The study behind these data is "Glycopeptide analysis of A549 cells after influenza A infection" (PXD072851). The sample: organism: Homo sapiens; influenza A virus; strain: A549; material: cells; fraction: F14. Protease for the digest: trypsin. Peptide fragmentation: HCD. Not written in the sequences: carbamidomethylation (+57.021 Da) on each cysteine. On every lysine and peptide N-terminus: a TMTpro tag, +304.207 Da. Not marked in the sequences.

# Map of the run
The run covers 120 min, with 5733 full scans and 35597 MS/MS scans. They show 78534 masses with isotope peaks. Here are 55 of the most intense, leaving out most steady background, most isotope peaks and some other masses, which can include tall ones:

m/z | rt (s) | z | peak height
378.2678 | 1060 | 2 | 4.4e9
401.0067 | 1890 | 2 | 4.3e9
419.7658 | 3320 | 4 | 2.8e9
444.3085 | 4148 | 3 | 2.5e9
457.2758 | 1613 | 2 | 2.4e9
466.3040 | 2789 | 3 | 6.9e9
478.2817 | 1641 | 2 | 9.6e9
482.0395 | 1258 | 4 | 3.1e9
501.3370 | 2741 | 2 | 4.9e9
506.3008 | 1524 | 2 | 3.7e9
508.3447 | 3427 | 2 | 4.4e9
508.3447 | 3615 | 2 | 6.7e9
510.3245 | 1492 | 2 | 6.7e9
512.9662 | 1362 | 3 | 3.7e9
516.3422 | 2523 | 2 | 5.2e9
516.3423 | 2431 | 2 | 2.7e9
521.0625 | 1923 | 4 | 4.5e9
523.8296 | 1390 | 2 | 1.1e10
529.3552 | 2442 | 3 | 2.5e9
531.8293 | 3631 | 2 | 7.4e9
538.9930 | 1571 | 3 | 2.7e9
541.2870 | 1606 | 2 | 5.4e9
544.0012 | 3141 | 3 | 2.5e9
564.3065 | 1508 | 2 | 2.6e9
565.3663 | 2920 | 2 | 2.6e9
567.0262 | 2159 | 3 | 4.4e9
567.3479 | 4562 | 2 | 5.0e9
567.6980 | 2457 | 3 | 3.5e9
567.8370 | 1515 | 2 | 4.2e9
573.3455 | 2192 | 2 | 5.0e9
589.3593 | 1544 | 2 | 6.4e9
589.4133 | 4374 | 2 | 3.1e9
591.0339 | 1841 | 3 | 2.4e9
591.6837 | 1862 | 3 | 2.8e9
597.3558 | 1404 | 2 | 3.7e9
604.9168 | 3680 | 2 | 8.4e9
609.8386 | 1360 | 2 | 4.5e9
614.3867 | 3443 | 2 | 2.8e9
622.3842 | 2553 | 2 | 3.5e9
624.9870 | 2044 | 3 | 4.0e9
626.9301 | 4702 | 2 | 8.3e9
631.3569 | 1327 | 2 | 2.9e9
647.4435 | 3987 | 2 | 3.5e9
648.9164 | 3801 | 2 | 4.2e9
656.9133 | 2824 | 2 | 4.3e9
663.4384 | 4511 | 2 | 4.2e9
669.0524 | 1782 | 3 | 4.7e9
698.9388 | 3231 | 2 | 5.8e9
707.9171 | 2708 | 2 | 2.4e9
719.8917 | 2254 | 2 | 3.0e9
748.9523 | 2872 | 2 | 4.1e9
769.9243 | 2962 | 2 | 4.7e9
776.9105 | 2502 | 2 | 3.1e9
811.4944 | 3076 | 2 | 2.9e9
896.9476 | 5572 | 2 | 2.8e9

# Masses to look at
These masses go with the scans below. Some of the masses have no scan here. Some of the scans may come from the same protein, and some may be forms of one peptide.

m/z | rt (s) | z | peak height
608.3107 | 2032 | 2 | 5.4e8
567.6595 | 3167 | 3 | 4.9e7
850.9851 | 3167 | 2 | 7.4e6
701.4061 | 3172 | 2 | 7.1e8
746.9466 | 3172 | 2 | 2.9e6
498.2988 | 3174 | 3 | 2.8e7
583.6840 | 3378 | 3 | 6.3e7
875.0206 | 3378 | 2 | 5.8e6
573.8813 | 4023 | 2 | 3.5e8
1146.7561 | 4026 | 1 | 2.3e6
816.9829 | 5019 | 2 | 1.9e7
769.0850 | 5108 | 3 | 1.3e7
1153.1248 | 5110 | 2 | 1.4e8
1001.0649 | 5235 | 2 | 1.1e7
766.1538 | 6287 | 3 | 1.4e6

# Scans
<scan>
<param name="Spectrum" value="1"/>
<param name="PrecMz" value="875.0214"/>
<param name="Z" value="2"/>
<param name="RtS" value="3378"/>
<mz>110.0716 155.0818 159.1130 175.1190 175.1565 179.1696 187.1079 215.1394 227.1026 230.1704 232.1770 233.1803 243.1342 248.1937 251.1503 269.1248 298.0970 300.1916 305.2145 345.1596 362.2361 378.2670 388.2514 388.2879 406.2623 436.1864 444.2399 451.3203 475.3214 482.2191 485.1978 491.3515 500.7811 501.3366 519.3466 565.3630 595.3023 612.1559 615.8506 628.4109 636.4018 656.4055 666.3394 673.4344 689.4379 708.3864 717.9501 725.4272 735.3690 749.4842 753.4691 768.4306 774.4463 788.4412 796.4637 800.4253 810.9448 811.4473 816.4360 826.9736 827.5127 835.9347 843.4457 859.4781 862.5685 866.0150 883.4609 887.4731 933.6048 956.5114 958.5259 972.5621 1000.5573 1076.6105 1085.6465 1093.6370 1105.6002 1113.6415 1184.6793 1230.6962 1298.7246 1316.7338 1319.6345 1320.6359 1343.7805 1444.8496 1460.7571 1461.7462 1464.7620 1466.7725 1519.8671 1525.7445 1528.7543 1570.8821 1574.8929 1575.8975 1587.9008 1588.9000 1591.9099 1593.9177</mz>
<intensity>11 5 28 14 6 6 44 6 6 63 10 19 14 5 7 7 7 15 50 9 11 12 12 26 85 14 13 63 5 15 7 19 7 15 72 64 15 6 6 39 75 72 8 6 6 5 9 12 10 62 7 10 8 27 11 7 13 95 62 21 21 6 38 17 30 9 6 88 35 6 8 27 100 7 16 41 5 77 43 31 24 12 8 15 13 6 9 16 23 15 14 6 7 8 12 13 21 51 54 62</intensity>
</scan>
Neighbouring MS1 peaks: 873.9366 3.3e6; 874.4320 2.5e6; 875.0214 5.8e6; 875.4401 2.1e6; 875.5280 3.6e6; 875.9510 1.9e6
Ions assigned:
110.0716 → immonium H
251.1503 → int(LH)
298.0970 → int(HC)
305.2145 → whole tag
345.1596 → int(CAL)
378.2670 → a_1+
406.2623 → b_1+
444.2399 → b_5++
451.3203 → y_1+
482.2191 → int(LHCA)
491.3515 → a_2+
500.7811 → b_6++
501.3366 → b_2-H2O+
519.3466 → b_2+
565.3630 → y_2+
615.8506 → y_8++
628.4109 → a_3+
636.4018 → y_3+
656.4055 → b_3+
749.4842 → y_4+
788.4412 → a_4+
816.4360 → b_4+
859.4781 → a_5+
862.5685 → y_5+
866.0150 → precursor-H2O++
887.4731 → b_5+
933.6048 → y_6+
972.5621 → a_6+
1000.5573 → b_6+
1076.6105 → y_7-NH3+
1085.6465 → a_7+
1093.6370 → y_7+
1113.6415 → b_7+
1184.6793 → b_8+
1230.6962 → y_8+
1298.7246 → b_9+
1343.7805 → y_9+
Putative peptide: TLHCALLANK [0.99]
Protein: Leucine-rich PPR motif-containing protein, mitochondrial (LRPPRC, P42704)

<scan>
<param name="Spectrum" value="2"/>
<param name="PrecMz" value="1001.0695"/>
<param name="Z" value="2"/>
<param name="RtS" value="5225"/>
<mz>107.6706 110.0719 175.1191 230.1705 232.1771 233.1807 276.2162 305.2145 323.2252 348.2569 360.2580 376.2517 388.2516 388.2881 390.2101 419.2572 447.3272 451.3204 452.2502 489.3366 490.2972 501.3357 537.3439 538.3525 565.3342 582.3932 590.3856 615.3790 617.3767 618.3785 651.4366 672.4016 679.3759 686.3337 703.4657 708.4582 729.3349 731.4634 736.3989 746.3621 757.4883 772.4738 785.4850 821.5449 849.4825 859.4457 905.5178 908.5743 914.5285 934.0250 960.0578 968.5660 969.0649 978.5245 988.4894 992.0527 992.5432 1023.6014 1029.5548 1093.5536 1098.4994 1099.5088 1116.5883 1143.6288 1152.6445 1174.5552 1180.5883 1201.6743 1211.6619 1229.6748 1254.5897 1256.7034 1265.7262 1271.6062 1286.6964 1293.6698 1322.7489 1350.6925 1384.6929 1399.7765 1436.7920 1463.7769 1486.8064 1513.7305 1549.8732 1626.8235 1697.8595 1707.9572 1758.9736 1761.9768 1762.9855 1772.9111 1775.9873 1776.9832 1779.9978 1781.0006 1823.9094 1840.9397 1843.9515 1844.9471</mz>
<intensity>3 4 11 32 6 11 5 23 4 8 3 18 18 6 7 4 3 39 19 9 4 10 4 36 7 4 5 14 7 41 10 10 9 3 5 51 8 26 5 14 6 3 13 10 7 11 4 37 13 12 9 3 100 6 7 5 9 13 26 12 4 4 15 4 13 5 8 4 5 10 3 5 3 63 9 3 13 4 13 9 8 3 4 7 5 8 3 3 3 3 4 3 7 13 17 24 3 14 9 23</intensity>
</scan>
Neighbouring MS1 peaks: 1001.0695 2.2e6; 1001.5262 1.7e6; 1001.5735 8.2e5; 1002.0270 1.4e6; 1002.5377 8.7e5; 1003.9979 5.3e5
Ions assigned:
305.2145 → whole tag
451.3204 → y_1+
452.2502 → b_1+
501.3357 → b_2-CH4SO+
537.3439 → a_2+
538.3525 → y_2+
565.3342 → b_2+
615.3790 → b_3-CH4SO+
651.4366 → y_3+
672.4016 → b_4-CH4SO+
679.3759 → b_3+
708.4582 → y_4+
736.3989 → b_4+
785.4850 → b_5-CH4SO+
821.5449 → y_5+
849.4825 → b_5+
908.5743 → y_6+
914.5285 → b_6-CH4SO+
969.0649 → precursor-CH4SO++
978.5245 → b_6+
992.0527 → precursor-H2O++
992.5432 → precursor-NH3++
1023.6014 → y_7+
1029.5548 → b_7-CH4SO+
1093.5536 → b_7+
1116.5883 → b_8-CH4SO+
1152.6445 → y_8+
1180.5883 → b_8+
1229.6748 → b_9-CH4SO+
1265.7262 → y_9+
1286.6964 → b_10-CH4SO+
1293.6698 → b_9+
1322.7489 → y_10+
1350.6925 → b_10+
1399.7765 → b_11-CH4SO+
1436.7920 → y_11+
1463.7769 → b_11+
1486.8064 → b_12-CH4SO+
1549.8732 → y_12+
Putative peptide: M[Oxidation]LNGLEDSIGLSK [0.90]
Protein: Leucine-rich PPR motif-containing protein, mitochondrial (LRPPRC, P42704)

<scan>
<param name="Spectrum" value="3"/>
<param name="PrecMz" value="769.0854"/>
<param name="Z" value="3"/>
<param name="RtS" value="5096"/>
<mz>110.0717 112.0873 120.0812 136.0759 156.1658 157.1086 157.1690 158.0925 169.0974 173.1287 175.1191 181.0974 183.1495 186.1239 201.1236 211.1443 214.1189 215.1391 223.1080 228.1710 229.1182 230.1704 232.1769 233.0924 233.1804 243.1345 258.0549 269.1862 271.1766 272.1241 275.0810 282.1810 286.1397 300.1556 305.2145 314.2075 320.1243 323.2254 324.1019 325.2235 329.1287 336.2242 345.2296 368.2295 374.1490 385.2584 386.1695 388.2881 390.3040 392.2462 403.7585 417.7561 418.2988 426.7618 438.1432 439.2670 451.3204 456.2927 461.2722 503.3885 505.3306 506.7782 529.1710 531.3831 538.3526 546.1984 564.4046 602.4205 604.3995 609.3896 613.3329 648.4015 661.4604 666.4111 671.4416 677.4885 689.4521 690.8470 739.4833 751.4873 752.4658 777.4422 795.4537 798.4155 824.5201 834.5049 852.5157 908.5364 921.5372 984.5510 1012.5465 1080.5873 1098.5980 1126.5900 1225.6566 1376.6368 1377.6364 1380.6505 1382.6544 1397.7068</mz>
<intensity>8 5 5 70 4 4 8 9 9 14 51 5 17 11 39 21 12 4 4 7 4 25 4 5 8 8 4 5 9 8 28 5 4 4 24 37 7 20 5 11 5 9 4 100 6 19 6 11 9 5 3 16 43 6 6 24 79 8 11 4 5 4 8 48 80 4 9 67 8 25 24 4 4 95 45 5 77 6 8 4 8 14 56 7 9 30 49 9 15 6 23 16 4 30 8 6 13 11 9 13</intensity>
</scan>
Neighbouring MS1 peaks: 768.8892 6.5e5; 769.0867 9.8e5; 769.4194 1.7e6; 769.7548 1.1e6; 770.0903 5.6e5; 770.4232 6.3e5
Ions assigned:
136.0759 → immonium Y
186.1239 → int(NV-CO)
201.1236 → int(DI-CO)
214.1189 → int(NV)
215.1391 → int(IE-CO)
229.1182 → int(DI)
243.1345 → int(IE)
272.1241 → int(VGD)
275.0810 → int(CN)
286.1397 → int(GDI)
300.1556 → int(IEG)
305.2145 → whole tag
324.1019 → int(YC)
374.1490 → int(CNV)
386.1695 → int(NVGD)
390.3040 → a_1+
418.2988 → b_1+
438.1432 → int(YCN)
451.3204 → y_1+
503.3885 → a_2+
531.3831 → b_2+
538.3526 → y_2+
602.4205 → b_3+
609.3896 → y_3+
648.4015 → y_4-H2O+
661.4604 → a_4+
666.4111 → y_4+
671.4416 → b_4-H2O+
689.4521 → b_4+
777.4422 → y_5-H2O+
795.4537 → y_5+
824.5201 → a_5+
834.5049 → b_5-H2O+
852.5157 → b_5+
908.5364 → y_6+
984.5510 → a_6+
1012.5465 → b_6+
1080.5873 → y_8+
1098.5980 → a_7+
1126.5900 → b_7+
1225.6566 → b_8+
1397.7068 → b_10+
Putative peptide: LIASYCNVGDIEGASK [0.99]
Protein: Leucine-rich PPR motif-containing protein, mitochondrial (LRPPRC, P42704)

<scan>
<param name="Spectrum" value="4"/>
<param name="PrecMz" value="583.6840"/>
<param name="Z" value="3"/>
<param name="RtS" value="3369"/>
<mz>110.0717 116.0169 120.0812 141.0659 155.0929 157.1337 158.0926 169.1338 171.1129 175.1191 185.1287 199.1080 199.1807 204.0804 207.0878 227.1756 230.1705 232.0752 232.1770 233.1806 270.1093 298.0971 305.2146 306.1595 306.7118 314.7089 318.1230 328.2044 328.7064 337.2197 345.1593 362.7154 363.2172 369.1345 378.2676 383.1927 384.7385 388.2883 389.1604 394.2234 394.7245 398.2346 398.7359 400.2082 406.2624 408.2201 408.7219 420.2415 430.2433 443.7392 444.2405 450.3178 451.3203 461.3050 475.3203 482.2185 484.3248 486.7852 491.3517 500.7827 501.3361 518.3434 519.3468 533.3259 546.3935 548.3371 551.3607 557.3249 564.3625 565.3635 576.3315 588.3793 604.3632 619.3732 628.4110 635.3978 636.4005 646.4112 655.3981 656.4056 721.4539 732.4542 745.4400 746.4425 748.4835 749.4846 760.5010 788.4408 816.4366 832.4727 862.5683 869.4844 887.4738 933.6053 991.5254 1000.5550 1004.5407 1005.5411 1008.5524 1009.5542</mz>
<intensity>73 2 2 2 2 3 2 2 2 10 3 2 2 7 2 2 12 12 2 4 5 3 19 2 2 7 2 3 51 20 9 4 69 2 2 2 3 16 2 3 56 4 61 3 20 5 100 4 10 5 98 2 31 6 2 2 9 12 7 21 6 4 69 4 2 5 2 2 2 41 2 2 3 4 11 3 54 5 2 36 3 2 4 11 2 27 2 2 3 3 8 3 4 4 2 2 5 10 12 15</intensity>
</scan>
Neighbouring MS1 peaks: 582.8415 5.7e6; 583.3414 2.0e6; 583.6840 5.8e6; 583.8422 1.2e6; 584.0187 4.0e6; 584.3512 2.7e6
Same neutral mass as scan 1, at another charge and at about the same time. The peaks in common include that scan's b_6+, b_6++, y_1+, y_2+, y_3+, y_4+, y_5+ and y_6+.
Ions assigned:
110.0717 → immonium H
157.1337 → int(AL-CO)
185.1287 → int(AL)
199.1807 → int(LL-CO)
204.0804 → int(CA-CO)
227.1756 → int(LL)
232.0752 → int(CA)
298.0971 → int(HC)
305.2146 → whole tag
328.7064 → b_3++
345.1593 → int(CAL)
369.1345 → int(HCA)
378.2676 → a_1+
406.2624 → b_1+
408.7219 → b_4++
444.2405 → b_5++
451.3203 → y_1+
482.2185 → int(LHCA)
491.3517 → a_2+
500.7827 → b_6++
501.3361 → b_2-H2O+
519.3468 → b_2+
548.3371 → y_2-NH3+
557.3249 → b_7++
565.3635 → y_2+
619.3732 → y_3-NH3+
628.4110 → a_3+
636.4005 → y_3+
656.4056 → b_3+
732.4542 → y_4-NH3+
749.4846 → y_4+
788.4408 → a_4+
816.4366 → b_4+
862.5683 → y_5+
887.4738 → b_5+
933.6053 → y_6+
1000.5550 → b_6+
Putative peptide: TLHCALLANK [0.99]
Protein: Leucine-rich PPR motif-containing protein, mitochondrial (LRPPRC, P42704)

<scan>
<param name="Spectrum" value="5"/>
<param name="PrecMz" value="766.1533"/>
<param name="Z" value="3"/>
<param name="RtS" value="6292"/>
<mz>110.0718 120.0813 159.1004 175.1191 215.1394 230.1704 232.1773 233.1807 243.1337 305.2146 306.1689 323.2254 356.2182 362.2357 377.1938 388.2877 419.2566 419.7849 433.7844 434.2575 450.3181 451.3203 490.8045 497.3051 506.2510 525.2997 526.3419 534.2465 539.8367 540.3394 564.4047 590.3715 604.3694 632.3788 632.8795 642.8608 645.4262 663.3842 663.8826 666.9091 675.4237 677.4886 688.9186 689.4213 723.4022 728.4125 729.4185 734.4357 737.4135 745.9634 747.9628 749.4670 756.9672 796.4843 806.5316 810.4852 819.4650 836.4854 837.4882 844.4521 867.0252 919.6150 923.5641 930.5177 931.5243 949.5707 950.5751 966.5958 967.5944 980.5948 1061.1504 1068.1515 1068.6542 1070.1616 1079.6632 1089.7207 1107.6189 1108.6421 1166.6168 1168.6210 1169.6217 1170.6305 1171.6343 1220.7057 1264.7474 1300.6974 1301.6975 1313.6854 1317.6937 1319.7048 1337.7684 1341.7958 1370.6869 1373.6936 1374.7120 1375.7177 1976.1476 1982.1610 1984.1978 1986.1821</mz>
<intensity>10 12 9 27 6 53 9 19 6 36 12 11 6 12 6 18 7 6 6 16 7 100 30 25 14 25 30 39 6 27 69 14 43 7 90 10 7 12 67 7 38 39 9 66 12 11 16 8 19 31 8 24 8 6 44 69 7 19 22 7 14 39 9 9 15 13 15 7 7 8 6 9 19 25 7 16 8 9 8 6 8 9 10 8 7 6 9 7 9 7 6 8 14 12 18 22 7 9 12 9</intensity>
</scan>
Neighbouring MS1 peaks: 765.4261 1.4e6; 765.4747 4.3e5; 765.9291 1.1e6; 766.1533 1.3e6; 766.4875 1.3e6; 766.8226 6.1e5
Ions assigned:
305.2146 → whole tag
356.2182 → int(IIE)
433.7844 → b_2++
434.2575 → b_1+
451.3203 → y_1+
490.8045 → b_3++
540.3394 → b_4++
564.4047 → y_2+
604.3694 → b_5++
632.8795 → b_6++
677.4886 → y_3+
689.4213 → b_7++
745.9634 → b_8++
806.5316 → y_4+
810.4852 → b_9++
867.0252 → b_10++
919.6150 → y_5+
923.5641 → b_11++
980.5948 → b_3+
1079.6632 → b_4+
1089.7207 → y_7+
1264.7474 → b_6+
Putative peptide: EKNVQGIIEILK [0.99]
Protein: Leucine-rich PPR motif-containing protein, mitochondrial (LRPPRC, P42704)

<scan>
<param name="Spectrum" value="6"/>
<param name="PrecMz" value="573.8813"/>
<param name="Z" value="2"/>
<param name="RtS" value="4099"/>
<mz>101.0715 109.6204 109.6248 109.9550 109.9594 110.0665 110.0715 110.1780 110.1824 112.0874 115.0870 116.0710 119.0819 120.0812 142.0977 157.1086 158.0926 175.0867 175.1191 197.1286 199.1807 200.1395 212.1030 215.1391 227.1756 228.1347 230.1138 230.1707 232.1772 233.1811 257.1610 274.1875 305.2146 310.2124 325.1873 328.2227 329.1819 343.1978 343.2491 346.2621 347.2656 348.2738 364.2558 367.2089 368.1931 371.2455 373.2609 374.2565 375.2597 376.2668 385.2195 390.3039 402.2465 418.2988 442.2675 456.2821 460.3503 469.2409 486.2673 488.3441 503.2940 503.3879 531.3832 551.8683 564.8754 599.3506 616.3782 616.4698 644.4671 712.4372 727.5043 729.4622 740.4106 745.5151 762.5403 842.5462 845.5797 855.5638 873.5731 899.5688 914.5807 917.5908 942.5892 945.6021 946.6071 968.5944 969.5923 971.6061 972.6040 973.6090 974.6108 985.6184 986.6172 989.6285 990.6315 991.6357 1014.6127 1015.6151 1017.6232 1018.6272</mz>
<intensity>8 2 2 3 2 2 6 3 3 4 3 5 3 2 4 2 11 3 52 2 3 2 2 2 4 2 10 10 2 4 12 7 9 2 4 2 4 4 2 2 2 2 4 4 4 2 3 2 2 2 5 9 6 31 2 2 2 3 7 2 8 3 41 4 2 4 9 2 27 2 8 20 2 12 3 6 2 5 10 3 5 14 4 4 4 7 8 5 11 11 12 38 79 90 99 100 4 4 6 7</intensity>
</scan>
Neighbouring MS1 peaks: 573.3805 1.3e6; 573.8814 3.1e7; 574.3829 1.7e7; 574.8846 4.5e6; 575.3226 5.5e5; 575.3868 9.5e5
Ions assigned:
101.0715 → immonium Q
112.0874 → immonium R-NH3
157.1086 → y_1-H2O+
158.0926 → y_1-NH3+
175.1191 → y_1+
257.1610 → y_2-NH3+
274.1875 → y_2+
305.2146 → whole tag
310.2124 → int(IIT-H2O)
325.1873 → int(ITQ-H2O)
328.2227 → int(IIT)
329.1819 → int(TQV)
343.1978 → int(ITQ)
385.2195 → y_3-NH3+
390.3039 → a_1+
402.2465 → y_3+
418.2988 → b_1+
442.2675 → int(ITQV)
456.2821 → int(IITQ)
486.2673 → y_4-NH3+
503.2940 → y_4+
503.3879 → a_2+
531.3832 → b_2+
564.8754 → precursor-H2O++
599.3506 → y_5-NH3+
616.3782 → y_5+
616.4698 → a_3+
644.4671 → b_3+
712.4372 → y_6-NH3+
727.5043 → b_4-H2O+
729.4622 → y_6+
745.5151 → b_4+
845.5797 → a_5+
855.5638 → b_5-H2O+
873.5731 → b_5+
Putative peptide: LIITQVR [0.90]; alternatively LLLTQVR [0.10]
Protein: Leucine-rich PPR motif-containing protein, mitochondrial (LRPPRC, P42704) (or a close relative)

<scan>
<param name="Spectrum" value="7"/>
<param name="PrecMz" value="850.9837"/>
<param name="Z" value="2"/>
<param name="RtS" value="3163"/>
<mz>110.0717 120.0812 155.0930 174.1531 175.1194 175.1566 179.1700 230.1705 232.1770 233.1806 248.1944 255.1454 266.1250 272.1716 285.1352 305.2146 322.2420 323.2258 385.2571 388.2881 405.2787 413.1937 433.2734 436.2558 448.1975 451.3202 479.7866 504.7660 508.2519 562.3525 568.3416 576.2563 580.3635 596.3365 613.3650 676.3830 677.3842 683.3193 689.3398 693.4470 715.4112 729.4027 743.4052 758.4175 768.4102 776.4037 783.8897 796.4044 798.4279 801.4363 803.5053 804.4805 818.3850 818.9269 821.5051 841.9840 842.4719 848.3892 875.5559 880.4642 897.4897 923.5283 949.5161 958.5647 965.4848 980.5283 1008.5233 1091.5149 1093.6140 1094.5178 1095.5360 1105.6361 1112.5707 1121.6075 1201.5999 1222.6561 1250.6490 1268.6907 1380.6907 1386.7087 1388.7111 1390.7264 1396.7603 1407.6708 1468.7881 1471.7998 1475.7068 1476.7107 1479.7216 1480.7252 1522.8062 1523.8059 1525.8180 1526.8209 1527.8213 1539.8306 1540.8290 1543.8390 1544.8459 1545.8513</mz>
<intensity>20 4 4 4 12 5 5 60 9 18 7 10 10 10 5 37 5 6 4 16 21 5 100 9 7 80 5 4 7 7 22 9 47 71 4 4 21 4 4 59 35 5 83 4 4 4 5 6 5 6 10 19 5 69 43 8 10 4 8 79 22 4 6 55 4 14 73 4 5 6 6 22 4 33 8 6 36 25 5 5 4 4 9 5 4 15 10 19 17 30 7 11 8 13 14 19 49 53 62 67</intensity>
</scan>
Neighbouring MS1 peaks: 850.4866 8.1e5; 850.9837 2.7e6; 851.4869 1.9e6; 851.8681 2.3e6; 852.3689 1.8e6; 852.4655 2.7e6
Ions assigned:
110.0717 → immonium H
120.0812 → immonium F
266.1250 → int(HQ)
285.1352 → int(FH)
305.2146 → whole tag
405.2787 → a_1+
413.1937 → int(FHQ)
433.2734 → b_1+
448.1975 → int(YFH)
451.3202 → y_1+
479.7866 → y_5++
504.7660 → b_5++
508.2519 → int(HQLE)
562.3525 → y_2-H2O+
568.3416 → a_2+
576.2563 → int(YFHQ)
580.3635 → y_2+
596.3365 → b_2+
693.4470 → y_3+
715.4112 → a_3+
743.4052 → b_3+
804.4805 → y_4-NH3+
821.5051 → y_4+
841.9840 → precursor-H2O++
842.4719 → precursor-NH3++
880.4642 → b_4+
958.5647 → y_5+
980.5283 → a_5+
1008.5233 → b_5+
1093.6140 → a_6+
1105.6361 → y_6+
1121.6075 → b_6+
1222.6561 → a_7+
1250.6490 → b_7+
1268.6907 → y_7+
Putative peptide: QYFHQLEK [0.99]
Protein: Leucine-rich PPR motif-containing protein, mitochondrial (LRPPRC, P42704)
Likely also present: MCSLM[Oxidation]QGSTLPR (2+, m/z 850.93): y_1+ 175.1194, y_2+ 272.1716, y_3+ 385.2571, b_3+ 683.3193, y_7+ 758.4175, b_4+ 796.4044

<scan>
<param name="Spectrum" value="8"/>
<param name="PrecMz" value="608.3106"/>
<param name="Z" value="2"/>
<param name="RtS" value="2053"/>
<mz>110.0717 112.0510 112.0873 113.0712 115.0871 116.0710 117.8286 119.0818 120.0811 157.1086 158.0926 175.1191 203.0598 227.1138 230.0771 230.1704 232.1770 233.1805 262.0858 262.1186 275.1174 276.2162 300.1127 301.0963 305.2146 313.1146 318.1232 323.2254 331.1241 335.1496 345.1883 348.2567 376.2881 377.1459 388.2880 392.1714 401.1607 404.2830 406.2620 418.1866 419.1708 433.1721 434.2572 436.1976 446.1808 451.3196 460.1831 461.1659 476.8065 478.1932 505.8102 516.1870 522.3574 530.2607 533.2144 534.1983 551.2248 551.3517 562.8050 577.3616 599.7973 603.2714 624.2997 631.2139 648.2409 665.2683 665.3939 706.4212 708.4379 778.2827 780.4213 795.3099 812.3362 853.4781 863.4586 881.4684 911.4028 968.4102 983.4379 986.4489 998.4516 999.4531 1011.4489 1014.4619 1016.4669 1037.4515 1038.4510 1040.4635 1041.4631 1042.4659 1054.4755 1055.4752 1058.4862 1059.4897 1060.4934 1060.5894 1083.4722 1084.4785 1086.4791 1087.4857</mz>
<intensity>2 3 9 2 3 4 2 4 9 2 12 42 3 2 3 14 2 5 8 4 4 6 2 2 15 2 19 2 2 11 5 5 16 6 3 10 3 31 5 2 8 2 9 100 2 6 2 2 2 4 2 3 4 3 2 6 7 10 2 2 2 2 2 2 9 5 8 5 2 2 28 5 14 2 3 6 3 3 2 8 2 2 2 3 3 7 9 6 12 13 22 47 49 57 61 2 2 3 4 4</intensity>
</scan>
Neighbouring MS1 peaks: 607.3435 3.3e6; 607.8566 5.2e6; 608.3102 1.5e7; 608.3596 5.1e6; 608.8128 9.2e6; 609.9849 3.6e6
Ions assigned:
112.0873 → immonium R-NH3
120.0811 → immonium F
157.1086 → y_1-H2O+
158.0926 → y_1-NH3+
175.1191 → y_1+
230.0771 → int(ND)
262.0858 → int(TC)
262.1186 → int(FN)
305.2146 → whole tag
313.1146 → int(NDT-H2O)
318.1232 → y_2-NH3+
331.1241 → int(NDT)
335.1496 → y_2+
376.2881 → a_1+
377.1459 → int(FND)
404.2830 → b_1+
418.1866 → y_3-H2O+
419.1708 → y_3-NH3+
436.1976 → y_3+
478.1932 → int(FNDT)
533.2144 → y_4-H2O+
534.1983 → y_4-NH3+
551.2248 → y_4+
551.3517 → b_2+
599.7973 → precursor-NH3++
648.2409 → y_5-NH3+
665.2683 → y_5+
665.3939 → b_3+
780.4213 → b_4+
795.3099 → y_6-NH3+
812.3362 → y_6+
853.4781 → a_5+
863.4586 → b_5-H2O+
881.4684 → b_5+
Putative peptide: VFNDTCR [0.99]
Protein: Leucine-rich PPR motif-containing protein, mitochondrial (LRPPRC, P42704)

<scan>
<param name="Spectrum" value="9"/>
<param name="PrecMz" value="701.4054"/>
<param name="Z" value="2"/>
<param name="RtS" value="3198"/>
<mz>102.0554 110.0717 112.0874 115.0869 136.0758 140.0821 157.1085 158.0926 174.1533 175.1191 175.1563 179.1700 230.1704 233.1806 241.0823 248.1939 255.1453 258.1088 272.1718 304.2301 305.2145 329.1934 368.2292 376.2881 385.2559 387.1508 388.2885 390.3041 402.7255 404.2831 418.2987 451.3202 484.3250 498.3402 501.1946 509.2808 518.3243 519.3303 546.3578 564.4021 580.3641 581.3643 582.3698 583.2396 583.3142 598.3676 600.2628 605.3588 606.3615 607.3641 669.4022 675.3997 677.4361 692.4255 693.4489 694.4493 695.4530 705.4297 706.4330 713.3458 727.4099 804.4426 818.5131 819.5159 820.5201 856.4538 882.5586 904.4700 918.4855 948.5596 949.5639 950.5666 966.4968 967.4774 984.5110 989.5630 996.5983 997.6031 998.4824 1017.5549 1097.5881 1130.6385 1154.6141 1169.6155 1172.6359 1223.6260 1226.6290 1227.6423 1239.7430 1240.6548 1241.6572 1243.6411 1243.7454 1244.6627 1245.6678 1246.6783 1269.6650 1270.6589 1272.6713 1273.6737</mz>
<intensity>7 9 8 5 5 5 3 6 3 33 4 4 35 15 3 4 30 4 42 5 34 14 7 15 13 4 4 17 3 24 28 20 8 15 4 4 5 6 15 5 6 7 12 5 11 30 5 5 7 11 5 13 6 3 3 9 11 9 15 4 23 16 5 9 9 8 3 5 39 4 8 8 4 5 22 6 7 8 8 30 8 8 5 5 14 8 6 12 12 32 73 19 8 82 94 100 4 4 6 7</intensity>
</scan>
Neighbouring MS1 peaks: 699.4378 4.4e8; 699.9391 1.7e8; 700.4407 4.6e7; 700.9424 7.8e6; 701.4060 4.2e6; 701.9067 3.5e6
Ions assigned:
102.0554 → immonium E
112.0874 → immonium R-NH3
157.1085 → y_1-H2O+
158.0926 → y_1-NH3+
175.1191 → y_1+
255.1453 → y_2-NH3+
272.1718 → y_2+
305.2145 → whole tag
368.2292 → y_3-NH3+
385.2559 → y_3+
387.1508 → int(QEE)
390.3041 → a_1+
418.2987 → b_1+
484.3250 → y_4+
501.1946 → int(QEEN)
546.3578 → b_2+
598.3676 → y_5+
675.3997 → b_3+
727.4099 → y_6+
804.4426 → b_4+
856.4538 → y_7+
918.4855 → b_5+
966.4968 → y_8-H2O+
967.4774 → y_8-NH3+
984.5110 → y_8+
989.5630 → a_6+
1017.5549 → b_6+
1130.6385 → b_7+
Putative peptide: IQEENVIPR [0.99]
Protein: Leucine-rich PPR motif-containing protein, mitochondrial (LRPPRC, P42704)

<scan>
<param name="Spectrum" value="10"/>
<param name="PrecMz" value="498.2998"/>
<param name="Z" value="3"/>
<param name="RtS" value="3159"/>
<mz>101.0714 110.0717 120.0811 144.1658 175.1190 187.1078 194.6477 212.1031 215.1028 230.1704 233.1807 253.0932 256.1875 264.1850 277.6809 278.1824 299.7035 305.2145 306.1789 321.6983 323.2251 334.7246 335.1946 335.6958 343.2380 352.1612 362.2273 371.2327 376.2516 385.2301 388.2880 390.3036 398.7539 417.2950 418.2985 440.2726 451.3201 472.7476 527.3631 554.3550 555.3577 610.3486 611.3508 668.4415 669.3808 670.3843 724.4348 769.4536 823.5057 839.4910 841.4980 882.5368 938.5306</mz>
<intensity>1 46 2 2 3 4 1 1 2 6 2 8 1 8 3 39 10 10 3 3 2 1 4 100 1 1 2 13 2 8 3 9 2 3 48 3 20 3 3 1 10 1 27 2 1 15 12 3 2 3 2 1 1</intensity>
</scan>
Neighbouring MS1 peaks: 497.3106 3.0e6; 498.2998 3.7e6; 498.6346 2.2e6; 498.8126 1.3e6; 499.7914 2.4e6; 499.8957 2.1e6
Ions assigned:
110.0717 → immonium H
187.1078 → int(DV-CO)
215.1028 → int(DV)
253.0932 → int(HD)
278.1824 → b_2++
305.2145 → whole tag
306.1789 → y_2++
335.6958 → b_3++
352.1612 → int(HDV)
385.2301 → b_4++
390.3036 → a_1+
418.2985 → b_1+
451.3201 → y_1+
527.3631 → a_2+
555.3577 → b_2+
611.3508 → y_2+
670.3843 → b_3+
724.4348 → y_3+
769.4536 → b_4+
823.5057 → y_4+
882.5368 → b_5+
938.5306 → y_5+
Putative peptide: IHDVLCK [0.99]
Protein: Leucine-rich PPR motif-containing protein, mitochondrial (LRPPRC, P42704)

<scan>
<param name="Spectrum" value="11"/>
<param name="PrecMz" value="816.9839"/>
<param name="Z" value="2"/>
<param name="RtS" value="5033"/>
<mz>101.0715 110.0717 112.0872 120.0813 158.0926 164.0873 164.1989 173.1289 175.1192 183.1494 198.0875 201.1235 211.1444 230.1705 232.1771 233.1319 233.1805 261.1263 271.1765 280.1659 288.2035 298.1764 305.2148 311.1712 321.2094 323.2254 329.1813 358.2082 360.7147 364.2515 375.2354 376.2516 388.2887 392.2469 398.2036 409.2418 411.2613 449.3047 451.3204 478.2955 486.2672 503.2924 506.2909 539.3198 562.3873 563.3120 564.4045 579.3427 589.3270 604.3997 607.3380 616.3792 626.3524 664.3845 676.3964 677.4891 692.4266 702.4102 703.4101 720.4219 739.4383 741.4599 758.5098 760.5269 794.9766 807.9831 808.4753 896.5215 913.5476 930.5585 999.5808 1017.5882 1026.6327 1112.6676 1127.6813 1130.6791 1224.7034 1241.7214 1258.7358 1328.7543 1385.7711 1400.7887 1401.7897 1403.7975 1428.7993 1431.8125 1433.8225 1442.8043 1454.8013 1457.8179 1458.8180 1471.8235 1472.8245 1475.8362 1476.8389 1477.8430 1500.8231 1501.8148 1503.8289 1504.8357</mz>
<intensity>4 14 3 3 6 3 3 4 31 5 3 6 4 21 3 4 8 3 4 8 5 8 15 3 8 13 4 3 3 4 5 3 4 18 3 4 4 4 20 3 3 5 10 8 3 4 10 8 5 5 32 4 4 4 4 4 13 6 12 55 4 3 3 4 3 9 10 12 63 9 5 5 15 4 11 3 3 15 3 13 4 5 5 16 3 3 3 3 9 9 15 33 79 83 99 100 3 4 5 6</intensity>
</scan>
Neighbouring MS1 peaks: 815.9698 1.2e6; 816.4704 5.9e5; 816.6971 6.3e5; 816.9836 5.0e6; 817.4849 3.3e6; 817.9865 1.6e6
Ions assigned:
101.0715 → immonium Q
112.0872 → immonium R-NH3
158.0926 → y_1-NH3+
175.1192 → y_1+
271.1765 → y_2-NH3+
280.1659 → int(PIS-H2O)
288.2035 → y_2+
298.1764 → int(PIS)
305.2148 → whole tag
311.1712 → int(NTL-H2O)
329.1813 → int(NTL)
358.2082 → y_3-NH3+
364.2515 → a_1+
375.2354 → y_3+
392.2469 → b_1+
411.2613 → int(LPIS)
478.2955 → a_2+
486.2672 → y_4-NH3+
503.2924 → y_4+
506.2909 → b_2+
539.3198 → int(PISLQ)
579.3427 → a_3+
589.3270 → b_3-H2O+
607.3380 → b_3+
616.3792 → y_5+
626.3524 → int(PISLQS)
692.4266 → a_4+
702.4102 → b_4-H2O+
703.4101 → y_6+
720.4219 → b_4+
807.9831 → precursor-H2O++
808.4753 → precursor-NH3++
896.5215 → y_8-NH3+
913.5476 → y_8+
930.5585 → b_6+
999.5808 → b_7-H2O+
1017.5882 → b_7+
1026.6327 → y_9+
1112.6676 → b_8-H2O+
1127.6813 → y_10+
1130.6791 → b_8+
1224.7034 → y_11-NH3+
1241.7214 → y_11+
1258.7358 → b_9+
Putative peptide: SNTLPISLQSIR [0.99]
Protein: Leucine-rich PPR motif-containing protein, mitochondrial (LRPPRC, P42704)

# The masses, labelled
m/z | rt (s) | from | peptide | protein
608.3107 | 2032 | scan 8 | VFNDTCR | LRPPRC
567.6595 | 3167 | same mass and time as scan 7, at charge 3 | QYFHQLEK | LRPPRC
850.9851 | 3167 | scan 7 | QYFHQLEK | LRPPRC
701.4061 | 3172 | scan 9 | IQEENVIPR | LRPPRC
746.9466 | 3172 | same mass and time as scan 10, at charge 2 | IHDVLCK | LRPPRC
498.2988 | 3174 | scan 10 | IHDVLCK | LRPPRC
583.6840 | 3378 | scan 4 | TLHCALLANK | LRPPRC
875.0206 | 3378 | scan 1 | TLHCALLANK | LRPPRC
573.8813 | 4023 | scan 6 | LIITQVR | LRPPRC (or a close relative)
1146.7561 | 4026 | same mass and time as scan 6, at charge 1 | LIITQVR | LRPPRC (or a close relative)
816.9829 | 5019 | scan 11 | SNTLPISLQSIR | LRPPRC
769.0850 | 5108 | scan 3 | LIASYCNVGDIEGASK | LRPPRC
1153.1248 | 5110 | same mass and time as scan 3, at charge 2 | LIASYCNVGDIEGASK | LRPPRC
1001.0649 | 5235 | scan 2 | M[Oxidation]LNGLEDSIGLSK | LRPPRC
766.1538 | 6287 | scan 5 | EKNVQGIIEILK | LRPPRC

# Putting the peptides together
- Scans 1, 2, 3, 4, 5, 6, 7, 8, 9, 10 and 11: 10 peptides of Leucine-rich PPR motif-containing protein, mitochondrial (LRPPRC, P42704). These scans cover residues 108-114, 203-218, 410-419, 452-463, 530-541, 606-613, 858-864, 981-989, 1110-1116 and 1164-1176 of its 1394 residues. 1 of the peptides could also come from a close relative.